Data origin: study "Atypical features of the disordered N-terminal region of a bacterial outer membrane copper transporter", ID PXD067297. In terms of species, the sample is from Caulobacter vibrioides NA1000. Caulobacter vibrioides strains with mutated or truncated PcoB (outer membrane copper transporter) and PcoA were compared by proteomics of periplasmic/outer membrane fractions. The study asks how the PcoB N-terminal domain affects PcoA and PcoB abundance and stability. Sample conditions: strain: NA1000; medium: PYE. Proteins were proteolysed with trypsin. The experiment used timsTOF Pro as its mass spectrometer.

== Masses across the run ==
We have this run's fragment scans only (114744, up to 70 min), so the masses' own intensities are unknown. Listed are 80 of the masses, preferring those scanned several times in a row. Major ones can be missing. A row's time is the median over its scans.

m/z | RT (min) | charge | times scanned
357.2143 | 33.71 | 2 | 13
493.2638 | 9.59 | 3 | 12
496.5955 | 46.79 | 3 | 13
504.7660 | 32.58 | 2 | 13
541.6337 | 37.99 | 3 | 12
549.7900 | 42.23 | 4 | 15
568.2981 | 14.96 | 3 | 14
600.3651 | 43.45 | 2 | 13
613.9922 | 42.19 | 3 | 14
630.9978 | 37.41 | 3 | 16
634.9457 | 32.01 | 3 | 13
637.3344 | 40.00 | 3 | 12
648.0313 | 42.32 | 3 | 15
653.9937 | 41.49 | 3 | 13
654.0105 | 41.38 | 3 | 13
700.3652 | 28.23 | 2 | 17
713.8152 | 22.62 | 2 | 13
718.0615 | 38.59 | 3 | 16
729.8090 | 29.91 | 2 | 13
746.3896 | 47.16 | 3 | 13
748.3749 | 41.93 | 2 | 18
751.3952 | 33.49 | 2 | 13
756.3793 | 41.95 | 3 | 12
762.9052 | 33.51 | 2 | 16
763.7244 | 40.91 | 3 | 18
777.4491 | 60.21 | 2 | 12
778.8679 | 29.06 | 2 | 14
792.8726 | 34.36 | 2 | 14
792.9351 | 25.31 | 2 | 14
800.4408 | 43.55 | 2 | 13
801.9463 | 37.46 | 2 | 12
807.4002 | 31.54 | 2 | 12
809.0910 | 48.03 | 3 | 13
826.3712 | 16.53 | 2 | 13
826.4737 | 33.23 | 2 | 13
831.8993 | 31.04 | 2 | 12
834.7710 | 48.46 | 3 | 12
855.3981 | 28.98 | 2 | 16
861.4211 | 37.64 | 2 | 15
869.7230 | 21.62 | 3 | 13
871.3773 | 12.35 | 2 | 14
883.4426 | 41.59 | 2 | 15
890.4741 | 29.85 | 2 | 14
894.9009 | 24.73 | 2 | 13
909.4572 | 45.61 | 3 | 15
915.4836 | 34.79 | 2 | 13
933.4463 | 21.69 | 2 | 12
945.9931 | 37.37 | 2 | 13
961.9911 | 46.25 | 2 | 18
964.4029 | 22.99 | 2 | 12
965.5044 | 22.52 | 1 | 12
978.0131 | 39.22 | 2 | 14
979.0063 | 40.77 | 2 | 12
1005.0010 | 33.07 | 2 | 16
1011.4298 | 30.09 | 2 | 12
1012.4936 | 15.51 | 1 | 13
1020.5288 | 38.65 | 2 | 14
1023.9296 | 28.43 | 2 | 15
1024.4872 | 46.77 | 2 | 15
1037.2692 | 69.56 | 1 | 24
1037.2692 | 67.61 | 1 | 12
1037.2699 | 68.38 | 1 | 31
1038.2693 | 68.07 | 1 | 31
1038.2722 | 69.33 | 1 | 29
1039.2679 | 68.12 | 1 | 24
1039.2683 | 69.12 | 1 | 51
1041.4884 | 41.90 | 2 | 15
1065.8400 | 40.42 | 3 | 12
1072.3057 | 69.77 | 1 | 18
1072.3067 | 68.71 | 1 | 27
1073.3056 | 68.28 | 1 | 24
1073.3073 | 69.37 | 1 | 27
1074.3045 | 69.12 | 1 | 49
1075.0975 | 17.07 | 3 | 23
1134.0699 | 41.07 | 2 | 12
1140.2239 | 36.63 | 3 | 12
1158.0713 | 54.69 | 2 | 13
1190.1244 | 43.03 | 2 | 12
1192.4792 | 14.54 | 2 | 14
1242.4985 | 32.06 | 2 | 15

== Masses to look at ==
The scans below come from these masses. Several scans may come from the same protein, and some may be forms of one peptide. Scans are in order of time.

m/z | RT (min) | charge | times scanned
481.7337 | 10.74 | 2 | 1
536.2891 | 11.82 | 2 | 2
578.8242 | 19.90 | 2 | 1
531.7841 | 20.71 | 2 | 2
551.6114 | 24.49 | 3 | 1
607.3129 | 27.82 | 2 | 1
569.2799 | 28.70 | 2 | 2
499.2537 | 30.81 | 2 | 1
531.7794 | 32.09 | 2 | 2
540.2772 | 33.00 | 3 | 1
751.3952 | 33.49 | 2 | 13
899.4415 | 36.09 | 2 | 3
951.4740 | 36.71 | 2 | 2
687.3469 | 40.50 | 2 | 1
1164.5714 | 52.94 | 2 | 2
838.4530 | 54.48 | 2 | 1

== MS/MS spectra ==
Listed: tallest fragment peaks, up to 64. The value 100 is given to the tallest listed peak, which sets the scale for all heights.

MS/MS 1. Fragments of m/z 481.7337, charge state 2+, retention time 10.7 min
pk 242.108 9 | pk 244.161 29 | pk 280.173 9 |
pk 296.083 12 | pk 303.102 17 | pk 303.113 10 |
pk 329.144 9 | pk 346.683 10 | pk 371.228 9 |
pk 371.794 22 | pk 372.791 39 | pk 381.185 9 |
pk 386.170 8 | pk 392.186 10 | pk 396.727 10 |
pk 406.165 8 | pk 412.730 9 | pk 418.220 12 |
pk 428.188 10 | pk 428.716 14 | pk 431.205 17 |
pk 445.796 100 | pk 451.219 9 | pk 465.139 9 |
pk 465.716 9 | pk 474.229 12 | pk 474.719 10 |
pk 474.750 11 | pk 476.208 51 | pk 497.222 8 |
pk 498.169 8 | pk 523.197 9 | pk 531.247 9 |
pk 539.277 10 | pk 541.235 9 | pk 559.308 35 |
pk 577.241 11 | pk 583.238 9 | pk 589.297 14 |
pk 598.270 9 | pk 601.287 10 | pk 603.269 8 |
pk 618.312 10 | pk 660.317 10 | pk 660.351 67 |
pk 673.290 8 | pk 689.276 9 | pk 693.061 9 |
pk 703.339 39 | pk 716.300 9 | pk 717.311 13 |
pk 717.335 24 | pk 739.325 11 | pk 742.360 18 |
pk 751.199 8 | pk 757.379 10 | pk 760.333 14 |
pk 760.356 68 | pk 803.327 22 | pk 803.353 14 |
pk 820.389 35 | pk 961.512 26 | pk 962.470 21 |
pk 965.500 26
Proposed sequence: unidentified

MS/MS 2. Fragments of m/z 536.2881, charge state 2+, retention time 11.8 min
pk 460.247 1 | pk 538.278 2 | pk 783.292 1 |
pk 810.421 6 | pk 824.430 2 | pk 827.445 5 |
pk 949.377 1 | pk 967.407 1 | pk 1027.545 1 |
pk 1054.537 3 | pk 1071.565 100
Proposed sequence: MIPNRPTSR
Confidence: 90%
Annotation:
460.247	y4
810.421	b7
827.445	y7

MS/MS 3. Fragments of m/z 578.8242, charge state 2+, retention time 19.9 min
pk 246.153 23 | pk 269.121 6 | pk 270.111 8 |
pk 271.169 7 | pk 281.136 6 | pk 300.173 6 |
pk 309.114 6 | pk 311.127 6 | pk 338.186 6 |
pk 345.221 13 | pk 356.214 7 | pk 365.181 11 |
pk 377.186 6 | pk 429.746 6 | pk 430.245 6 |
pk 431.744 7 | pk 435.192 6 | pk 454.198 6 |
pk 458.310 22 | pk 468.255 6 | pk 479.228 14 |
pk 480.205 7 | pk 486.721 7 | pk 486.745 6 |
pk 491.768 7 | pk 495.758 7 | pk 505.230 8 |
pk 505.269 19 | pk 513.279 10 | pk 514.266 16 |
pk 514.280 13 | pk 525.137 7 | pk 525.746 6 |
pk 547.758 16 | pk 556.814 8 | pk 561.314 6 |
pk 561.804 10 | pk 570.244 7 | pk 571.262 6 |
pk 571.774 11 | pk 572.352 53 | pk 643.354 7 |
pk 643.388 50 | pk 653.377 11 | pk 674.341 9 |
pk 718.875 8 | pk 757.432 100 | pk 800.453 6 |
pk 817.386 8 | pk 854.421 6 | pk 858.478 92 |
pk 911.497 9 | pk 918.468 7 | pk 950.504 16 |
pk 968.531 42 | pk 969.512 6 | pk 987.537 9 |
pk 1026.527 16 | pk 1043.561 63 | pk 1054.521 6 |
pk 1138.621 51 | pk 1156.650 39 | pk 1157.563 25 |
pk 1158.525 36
Proposed sequence: IGQTNANLVAR
Confidence: 99%
Annotation:
246.153	y2
345.221	y3
429.746	y8^2
430.245	y8^2 isotope
458.310	y4
513.279	y10-H2O^2
514.266	b5
572.352	y5
643.388	y6
757.432	y7
858.478	y8
911.497	b9
968.531	y9-H2O
969.512	y9-NH3
1026.527	y10-NH3
1043.561	y10
1156.650	p

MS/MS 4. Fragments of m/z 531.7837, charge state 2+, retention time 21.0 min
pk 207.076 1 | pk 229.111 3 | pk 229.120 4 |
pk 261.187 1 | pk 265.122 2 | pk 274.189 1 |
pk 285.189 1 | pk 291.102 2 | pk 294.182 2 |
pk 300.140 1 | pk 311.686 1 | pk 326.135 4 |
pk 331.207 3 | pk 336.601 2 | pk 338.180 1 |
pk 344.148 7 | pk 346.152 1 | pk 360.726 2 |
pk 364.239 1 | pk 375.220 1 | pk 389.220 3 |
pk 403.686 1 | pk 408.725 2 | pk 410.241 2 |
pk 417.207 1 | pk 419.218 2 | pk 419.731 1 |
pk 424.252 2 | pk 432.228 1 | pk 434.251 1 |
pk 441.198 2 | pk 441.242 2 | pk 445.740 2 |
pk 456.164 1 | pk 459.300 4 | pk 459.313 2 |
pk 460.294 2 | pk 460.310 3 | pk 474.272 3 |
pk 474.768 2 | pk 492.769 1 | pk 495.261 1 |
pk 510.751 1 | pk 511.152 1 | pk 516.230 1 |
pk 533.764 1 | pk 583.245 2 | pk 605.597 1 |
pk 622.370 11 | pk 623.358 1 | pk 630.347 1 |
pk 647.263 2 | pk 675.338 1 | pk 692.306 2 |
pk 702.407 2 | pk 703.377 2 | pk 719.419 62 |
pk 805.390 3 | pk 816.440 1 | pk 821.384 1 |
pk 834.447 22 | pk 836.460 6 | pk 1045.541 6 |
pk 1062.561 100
Proposed sequence: DLDPYKGVR
Confidence: 99%
Annotation:
229.120	b2
274.189	y2
311.686	y5^2
326.135	b3-H2O
331.207	y3
344.148	b3
389.220	internal PYK
408.725	y7-H2O^2
441.198	b4
459.300	y4
474.272	y8^2
622.370	y5
702.407	y6-NH3
719.419	y6
816.440	y7-H2O
834.447	y7
1062.561	p

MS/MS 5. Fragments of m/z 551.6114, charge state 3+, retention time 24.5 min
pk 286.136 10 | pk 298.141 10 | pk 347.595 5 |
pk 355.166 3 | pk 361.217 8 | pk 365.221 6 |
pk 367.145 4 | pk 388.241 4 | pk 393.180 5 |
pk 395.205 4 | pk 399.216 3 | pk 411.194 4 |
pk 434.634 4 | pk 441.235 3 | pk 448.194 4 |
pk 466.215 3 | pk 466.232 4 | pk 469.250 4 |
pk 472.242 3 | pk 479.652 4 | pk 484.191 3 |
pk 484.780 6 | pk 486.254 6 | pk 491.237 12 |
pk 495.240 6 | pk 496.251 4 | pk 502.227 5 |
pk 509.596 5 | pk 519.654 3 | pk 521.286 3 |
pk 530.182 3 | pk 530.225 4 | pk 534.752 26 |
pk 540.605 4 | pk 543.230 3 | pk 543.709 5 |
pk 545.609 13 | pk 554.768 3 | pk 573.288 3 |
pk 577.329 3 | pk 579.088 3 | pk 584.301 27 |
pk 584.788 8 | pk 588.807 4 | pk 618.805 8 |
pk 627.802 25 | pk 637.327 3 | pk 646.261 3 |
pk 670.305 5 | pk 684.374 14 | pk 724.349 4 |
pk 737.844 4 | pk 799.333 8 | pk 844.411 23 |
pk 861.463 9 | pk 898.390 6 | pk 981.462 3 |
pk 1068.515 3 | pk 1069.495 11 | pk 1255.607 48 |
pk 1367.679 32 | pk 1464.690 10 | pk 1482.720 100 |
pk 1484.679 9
Proposed sequence: GIDLSVSHC[Carbamidomethyl]VSHSVR
Confidence: 99%
Annotation:
286.136	b3
361.217	y3
399.216	b4
411.194	internal SVSH
486.254	b5
491.237	y8^2
534.752	b10^2
545.609	p-H2O^3
618.805	y11-H2O^2
627.802	y11^2
684.374	y6
844.411	y7
981.462	y8
1068.515	b10
1367.679	y12
1464.690	y13-H2O
1482.720	y13

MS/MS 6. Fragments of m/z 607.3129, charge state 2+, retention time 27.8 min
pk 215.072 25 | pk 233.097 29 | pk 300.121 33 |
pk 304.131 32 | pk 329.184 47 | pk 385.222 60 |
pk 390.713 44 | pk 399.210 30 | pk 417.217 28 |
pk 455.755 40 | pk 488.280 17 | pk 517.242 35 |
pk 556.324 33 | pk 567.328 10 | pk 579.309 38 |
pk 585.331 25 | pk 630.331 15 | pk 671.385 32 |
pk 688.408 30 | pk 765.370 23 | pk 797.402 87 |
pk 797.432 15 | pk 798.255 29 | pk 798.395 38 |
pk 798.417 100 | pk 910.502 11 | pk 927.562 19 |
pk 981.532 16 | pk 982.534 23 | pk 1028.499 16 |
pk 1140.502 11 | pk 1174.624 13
Proposed sequence: TMAIPDSLTHK
Confidence: 99%
Annotation:
233.097	b2
300.121	internal PDS
304.131	b3
385.222	y3
399.210	y7^2
417.217	b4
455.755	y8^2
567.328	y5-H2O
585.331	y5
797.402	y7
910.502	y8
981.532	y9

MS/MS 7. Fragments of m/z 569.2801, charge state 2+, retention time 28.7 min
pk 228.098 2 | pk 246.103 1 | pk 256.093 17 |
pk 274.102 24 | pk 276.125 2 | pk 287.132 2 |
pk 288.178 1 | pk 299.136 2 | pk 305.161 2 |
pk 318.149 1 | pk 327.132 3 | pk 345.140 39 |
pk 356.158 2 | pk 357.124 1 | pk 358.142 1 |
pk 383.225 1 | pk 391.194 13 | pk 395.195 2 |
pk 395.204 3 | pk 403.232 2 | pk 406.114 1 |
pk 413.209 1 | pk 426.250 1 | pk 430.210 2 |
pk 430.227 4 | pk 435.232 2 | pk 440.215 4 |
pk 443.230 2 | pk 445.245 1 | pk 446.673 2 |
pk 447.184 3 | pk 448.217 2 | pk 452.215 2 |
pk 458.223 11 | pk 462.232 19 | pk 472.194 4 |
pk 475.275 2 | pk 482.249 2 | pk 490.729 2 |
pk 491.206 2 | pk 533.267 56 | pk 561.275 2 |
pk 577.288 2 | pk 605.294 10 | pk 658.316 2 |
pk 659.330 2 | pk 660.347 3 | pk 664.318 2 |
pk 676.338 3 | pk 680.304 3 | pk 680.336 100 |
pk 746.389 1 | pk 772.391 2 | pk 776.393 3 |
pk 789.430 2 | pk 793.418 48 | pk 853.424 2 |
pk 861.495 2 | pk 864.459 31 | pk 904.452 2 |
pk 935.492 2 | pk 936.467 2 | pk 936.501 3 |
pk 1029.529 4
Proposed sequence: DSAALFAASER
Confidence: 99%
Annotation:
256.093	b3-H2O
274.102	b3
287.132	y2-NH3
327.132	b4-H2O
345.140	b4
391.194	y3
403.232	internal AALF
430.227	a5
440.215	b5-H2O
458.223	b5
462.232	y4
533.267	y5
605.294	b6
658.316	b7-H2O
676.338	b7
680.336	y6
776.393	y7-NH3
793.418	y7
864.459	y8
935.492	y9

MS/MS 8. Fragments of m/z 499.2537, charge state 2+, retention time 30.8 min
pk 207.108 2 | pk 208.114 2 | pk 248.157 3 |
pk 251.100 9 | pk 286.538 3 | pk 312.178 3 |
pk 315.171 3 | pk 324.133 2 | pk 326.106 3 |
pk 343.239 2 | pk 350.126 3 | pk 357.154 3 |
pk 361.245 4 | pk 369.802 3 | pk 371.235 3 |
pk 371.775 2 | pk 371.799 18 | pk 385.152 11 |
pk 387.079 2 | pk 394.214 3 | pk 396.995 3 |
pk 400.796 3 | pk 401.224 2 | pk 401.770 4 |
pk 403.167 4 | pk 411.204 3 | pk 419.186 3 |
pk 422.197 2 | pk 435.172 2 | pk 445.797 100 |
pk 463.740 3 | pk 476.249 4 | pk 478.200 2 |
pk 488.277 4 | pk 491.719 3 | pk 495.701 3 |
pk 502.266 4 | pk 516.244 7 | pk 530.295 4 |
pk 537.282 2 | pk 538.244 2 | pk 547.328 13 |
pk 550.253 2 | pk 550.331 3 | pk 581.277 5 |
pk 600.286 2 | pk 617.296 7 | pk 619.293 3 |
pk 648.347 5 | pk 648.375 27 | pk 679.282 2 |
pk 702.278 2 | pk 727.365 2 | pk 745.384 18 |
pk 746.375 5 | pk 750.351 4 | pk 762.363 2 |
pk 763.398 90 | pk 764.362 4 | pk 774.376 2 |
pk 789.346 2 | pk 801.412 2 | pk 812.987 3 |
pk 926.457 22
Proposed sequence: AYDTWLTK
Confidence: 99%
Annotation:
248.157	y2
343.239	y3-H2O
361.245	y3
463.740	y7^2
502.266	internal TWLT
516.244	internal DTWL
530.295	y4-NH3
547.328	y4
648.375	y5
745.384	y6-H2O
746.375	y6-NH3
750.351	b6
763.398	y6
926.457	y7

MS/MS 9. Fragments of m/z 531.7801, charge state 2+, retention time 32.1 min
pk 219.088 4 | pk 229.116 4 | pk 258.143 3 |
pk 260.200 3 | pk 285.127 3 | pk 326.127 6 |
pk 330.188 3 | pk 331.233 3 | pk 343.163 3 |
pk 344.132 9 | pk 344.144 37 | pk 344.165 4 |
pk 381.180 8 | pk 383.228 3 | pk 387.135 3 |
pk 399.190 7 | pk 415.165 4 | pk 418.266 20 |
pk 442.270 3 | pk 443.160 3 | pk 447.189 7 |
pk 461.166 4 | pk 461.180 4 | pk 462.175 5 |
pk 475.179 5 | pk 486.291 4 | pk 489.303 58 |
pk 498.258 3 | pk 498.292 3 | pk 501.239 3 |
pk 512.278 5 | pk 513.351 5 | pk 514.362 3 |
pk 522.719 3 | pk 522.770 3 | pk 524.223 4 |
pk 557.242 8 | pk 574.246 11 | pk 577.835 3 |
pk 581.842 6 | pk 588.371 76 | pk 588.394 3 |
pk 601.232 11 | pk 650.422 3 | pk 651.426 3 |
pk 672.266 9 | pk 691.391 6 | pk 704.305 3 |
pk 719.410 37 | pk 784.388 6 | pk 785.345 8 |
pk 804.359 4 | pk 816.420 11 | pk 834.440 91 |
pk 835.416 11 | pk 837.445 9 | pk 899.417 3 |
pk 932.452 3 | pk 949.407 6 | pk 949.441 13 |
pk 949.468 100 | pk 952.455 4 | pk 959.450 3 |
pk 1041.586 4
Proposed sequence: DLDPYKGVR
Confidence: 40%
Runners-up: other, 60%
Annotation:
229.116	b2
344.144	b3
442.270	y4-NH3
522.770	p-H2O^2
719.410	y6
816.420	y7-H2O
834.440	y7

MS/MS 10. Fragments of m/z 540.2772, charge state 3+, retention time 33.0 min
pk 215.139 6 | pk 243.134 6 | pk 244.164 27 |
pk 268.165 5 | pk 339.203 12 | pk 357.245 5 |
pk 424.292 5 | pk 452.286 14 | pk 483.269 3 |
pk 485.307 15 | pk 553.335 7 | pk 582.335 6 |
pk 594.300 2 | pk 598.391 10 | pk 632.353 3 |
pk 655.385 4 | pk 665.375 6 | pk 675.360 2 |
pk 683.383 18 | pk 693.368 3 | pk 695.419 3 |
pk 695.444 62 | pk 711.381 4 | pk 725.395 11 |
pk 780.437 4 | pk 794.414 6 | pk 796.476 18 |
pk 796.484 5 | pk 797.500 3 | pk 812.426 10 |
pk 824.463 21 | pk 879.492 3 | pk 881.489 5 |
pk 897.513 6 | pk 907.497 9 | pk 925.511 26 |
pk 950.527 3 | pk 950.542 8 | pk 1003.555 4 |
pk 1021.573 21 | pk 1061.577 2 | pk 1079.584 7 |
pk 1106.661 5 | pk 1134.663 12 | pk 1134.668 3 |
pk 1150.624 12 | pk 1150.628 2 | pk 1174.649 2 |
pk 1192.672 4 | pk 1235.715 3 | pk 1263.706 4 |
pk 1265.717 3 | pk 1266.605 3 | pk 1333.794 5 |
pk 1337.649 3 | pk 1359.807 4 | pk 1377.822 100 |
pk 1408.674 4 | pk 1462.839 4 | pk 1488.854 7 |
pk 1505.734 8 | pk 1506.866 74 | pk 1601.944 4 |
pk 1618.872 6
Proposed sequence: IPAANC[Carbamidomethyl]GLFGMKPSR
Confidence: 90%
Annotation:
675.360	y6
1266.605	y11
1337.649	y12
1408.674	y13
1505.734	y14
Likely interfering peptide: IEGARPTVTPLGAIPK [z=3] - b2 243.134, y2 244.164, y5 485.307, y6 598.391, y7 695.444, b7 725.395, b8 824.463, b9 925.511, b12 1192.672, b13 1263.706, y14 1377.822, y15 1506.866

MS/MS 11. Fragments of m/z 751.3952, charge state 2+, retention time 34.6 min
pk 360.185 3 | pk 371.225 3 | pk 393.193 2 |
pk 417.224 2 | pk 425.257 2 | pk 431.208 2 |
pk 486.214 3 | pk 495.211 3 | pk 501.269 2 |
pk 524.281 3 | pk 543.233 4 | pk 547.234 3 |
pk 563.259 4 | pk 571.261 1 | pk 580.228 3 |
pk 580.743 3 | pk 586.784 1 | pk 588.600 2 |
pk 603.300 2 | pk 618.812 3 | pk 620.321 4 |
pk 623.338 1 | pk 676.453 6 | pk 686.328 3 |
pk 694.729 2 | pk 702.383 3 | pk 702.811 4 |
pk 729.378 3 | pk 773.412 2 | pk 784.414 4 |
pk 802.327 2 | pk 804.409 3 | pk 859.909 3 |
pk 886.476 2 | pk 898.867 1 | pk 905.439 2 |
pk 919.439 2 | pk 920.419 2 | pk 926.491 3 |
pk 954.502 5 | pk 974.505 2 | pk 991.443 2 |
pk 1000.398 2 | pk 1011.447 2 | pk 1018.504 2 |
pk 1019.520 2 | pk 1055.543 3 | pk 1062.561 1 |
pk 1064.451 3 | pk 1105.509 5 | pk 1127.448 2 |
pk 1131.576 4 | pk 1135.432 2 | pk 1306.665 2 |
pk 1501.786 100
Proposed sequence: KEISAAEAVEDAIR
Confidence: 90%
Annotation:
371.225	b3
603.300	y5
702.383	y6
729.378	b7
773.412	y7
1131.576	y11
1501.786	p

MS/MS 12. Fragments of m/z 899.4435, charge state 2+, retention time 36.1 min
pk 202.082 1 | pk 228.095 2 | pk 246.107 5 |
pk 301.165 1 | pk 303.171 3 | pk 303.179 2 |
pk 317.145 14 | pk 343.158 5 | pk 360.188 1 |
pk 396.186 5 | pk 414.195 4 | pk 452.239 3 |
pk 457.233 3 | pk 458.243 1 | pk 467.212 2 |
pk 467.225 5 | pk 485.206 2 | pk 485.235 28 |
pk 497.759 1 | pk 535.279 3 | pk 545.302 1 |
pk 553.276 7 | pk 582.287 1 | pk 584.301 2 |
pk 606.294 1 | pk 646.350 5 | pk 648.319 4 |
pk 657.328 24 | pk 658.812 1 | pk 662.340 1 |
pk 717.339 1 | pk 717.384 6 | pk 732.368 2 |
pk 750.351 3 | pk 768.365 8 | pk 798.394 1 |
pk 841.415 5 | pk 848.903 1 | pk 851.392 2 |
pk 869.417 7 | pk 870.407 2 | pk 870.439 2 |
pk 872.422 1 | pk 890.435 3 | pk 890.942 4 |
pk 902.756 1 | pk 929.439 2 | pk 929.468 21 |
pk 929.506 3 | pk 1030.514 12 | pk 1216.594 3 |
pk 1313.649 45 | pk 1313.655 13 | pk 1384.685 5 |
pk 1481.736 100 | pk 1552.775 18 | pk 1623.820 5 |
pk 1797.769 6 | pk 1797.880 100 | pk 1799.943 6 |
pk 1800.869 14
Proposed sequence: SSAAPAPWTPDATEIAGR
Confidence: 99%
Annotation:
228.095	b3-H2O
246.107	b3
303.179	y3
317.145	b4
396.186	b5-H2O
414.195	b5
467.225	b6-H2O
485.235	b6
545.302	y5
553.276	internal PAPWT
582.287	b7
646.350	y6
648.319	y12-H2O^2
657.328	y12^2
717.384	y7
732.368	y14-H2O^2
750.351	b8-H2O
768.365	b8
841.415	a9
869.417	b9
890.435	p-H2O^2
890.942	p-H2O^2 isotope
929.468	y9
1030.514	y10
1216.594	y11
1313.649	y12
1384.685	y13
1481.736	y14
1552.775	y15
1623.820	y16
1797.880	p

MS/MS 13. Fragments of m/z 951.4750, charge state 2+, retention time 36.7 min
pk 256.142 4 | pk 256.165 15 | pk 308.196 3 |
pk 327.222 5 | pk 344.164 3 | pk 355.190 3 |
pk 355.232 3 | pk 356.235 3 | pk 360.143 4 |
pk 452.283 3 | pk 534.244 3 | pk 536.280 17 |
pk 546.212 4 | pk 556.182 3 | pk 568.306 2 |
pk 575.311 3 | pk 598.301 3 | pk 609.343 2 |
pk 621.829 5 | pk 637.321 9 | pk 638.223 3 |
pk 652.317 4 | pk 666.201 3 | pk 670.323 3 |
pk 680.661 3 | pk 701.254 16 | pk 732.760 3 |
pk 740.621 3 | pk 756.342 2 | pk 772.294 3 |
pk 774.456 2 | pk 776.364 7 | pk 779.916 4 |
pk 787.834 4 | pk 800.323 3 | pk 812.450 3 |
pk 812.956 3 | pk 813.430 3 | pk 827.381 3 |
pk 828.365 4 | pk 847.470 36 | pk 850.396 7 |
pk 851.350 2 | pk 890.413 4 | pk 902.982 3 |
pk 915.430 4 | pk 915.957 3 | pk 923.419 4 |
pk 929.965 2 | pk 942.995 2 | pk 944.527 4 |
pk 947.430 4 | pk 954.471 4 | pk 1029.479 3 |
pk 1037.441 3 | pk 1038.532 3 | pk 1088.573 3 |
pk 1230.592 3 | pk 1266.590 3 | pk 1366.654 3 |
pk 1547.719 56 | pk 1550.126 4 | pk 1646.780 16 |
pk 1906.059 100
Proposed sequence: ALAVPC[Carbamidomethyl]ENAEPLTPYTR
Confidence: 90%
Annotation:
256.165	b3
355.232	b4
452.283	b5
536.280	y4
637.321	y5
701.254	internal PC[Carbamidomethyl]ENAE
847.470	y7
850.396	y15-H2O^2
915.957	y16^2
1366.654	b13
1547.719	y13
1646.780	y14

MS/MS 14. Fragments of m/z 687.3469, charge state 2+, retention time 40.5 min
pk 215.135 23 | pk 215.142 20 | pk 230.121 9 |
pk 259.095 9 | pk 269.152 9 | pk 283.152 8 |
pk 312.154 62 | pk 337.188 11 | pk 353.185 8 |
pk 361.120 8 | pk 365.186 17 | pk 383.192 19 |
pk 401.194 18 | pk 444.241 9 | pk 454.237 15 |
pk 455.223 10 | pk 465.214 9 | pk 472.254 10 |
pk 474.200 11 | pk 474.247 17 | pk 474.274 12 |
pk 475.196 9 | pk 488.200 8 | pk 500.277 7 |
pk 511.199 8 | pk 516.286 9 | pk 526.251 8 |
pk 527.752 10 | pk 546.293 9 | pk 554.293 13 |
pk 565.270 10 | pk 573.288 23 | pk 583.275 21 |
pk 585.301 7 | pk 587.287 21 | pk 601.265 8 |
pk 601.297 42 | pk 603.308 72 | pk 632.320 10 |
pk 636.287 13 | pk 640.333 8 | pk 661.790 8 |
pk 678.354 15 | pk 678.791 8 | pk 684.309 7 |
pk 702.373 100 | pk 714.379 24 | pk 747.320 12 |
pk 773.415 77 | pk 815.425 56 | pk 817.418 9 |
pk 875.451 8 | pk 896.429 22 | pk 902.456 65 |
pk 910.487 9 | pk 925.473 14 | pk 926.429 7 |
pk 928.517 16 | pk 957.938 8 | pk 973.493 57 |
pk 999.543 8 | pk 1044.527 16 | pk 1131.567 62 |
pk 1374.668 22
Compared with scan 11, the neutral mass is about 128.10 Da lighter. Recurring here: that scan's y5, y6, y7 and y11.
Proposed sequence: EISAAEAVEDAIR
Confidence: 99%
Annotation:
215.142	a2
312.154	b3-H2O
383.192	b4-H2O
583.275	b6-H2O
585.301	y5-H2O
603.308	y5
702.373	y6
773.415	y7
902.456	y8
973.493	y9
1044.527	y10
1131.567	y11

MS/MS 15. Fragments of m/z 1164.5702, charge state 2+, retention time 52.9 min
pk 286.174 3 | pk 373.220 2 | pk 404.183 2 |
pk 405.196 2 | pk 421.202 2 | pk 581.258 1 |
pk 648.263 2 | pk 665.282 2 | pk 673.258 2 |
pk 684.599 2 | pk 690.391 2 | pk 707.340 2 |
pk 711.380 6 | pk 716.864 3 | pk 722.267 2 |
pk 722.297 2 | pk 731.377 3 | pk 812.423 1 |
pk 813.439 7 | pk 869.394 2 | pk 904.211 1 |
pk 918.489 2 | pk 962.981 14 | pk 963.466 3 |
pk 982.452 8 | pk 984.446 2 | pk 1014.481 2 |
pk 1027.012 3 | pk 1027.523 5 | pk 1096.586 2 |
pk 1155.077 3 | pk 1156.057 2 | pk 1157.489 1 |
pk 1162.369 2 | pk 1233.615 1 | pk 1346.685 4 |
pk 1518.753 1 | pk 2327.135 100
Proposed sequence: SSTPEYGFLPTTEPMGFLPTR
Confidence: 90%
Annotation:
373.220	y3
665.282	b6
690.391	y6
722.297	b7
918.489	y8
982.452	b9
1027.012	y18^2
1156.057	p-NH3^2
1346.685	y12

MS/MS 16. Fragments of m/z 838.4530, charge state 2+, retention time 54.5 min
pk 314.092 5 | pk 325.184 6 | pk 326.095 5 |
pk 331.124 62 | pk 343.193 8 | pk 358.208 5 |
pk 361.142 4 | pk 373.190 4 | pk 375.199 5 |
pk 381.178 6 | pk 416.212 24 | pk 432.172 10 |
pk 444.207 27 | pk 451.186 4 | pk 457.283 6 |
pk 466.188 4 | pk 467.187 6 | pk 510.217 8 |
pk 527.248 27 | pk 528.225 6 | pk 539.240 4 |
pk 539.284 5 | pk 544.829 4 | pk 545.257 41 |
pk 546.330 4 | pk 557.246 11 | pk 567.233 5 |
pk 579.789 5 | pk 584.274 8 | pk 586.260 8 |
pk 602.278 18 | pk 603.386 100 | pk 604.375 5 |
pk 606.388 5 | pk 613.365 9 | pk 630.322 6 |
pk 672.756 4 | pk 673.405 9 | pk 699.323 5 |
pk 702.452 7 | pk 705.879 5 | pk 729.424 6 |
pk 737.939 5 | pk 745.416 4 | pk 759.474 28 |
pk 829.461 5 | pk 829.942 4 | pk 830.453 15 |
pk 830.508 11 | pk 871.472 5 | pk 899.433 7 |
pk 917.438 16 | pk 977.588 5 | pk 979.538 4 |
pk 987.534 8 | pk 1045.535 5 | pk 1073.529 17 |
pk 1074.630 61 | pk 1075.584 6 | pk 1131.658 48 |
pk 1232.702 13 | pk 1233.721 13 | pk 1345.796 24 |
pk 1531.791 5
Proposed sequence: SDQLTGPFAGVPFLVK
Confidence: 99%
Annotation:
331.124	b3
373.190	internal GPFA
416.212	a4
444.207	b4
457.283	internal VPFL
527.248	b5-H2O
528.225	b5-NH3
545.257	b5
584.274	b6-H2O
602.278	b6
603.386	y5
673.405	y13^2
699.323	b7
702.452	y6
759.474	y7
829.461	p-H2O^2
829.942	p-NH3^2
830.508	y8
899.433	b9-H2O
917.438	b9
977.588	y9
1045.535	a11
1073.529	b11
1074.630	y10
1131.658	y11
1232.702	y12
1345.796	y13

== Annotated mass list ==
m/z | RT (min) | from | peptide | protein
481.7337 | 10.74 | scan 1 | not assigned | -
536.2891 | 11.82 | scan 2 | MIPNRPTSR | Amidase family protein (A0A0H3C7T1)
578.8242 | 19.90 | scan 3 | IGQTNANLVAR | Tryptophan halogenase (A0A0H3C4P5)
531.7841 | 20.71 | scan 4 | DLDPYKGVR | Amidase family protein (A0A0H3C7T1)
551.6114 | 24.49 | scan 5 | GIDLSVSHC[Carbamidomethyl]VSHSVR | Amidase family protein (A0A0H3C7T1)
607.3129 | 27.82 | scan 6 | TMAIPDSLTHK | Tryptophan halogenase (A0A0H3C4P5)
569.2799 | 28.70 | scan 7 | DSAALFAASER | Amidase family protein (A0A0H3C7T1)
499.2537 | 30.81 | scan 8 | AYDTWLTK | Amidase family protein (A0A0H3C7T1)
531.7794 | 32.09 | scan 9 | DLDPYKGVR (only a guess) | Amidase family protein (A0A0H3C7T1), if the peptide is right
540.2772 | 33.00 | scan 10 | IPAANC[Carbamidomethyl]GLFGMKPSR | Amidase family protein (A0A0H3C7T1)
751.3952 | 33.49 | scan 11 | KEISAAEAVEDAIR | Amidase family protein (A0A0H3C7T1)
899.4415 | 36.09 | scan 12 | SSAAPAPWTPDATEIAGR | Amidase family protein (A0A0H3C7T1)
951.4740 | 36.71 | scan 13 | ALAVPC[Carbamidomethyl]ENAEPLTPYTR | Tryptophan halogenase (A0A0H3C4P5)
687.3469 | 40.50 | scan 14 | EISAAEAVEDAIR | Amidase family protein (A0A0H3C7T1)
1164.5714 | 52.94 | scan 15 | SSTPEYGFLPTTEPMGFLPTR | Amidase family protein (A0A0H3C7T1)
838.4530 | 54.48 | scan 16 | SDQLTGPFAGVPFLVK | Amidase family protein (A0A0H3C7T1)

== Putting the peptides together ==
- Scans 2, 4, 5, 7, 8, 10, 11, 12, 14, 15 and 16: 11 peptides of Amidase family protein (CCNA_01384, A0A0H3C7T1). These scans cover residues 27-44, 48-61, 87-111, 146-166, 205-219, 222-256 and 389-396 of its 495 residues. Scan 9 may belong here too.
- Scans 3, 6 and 13: 3 peptides of Tryptophan halogenase (CCNA_00828, A0A0H3C4P5). These scans cover residues 246-262, 410-420 and 476-486 of its 504 residues.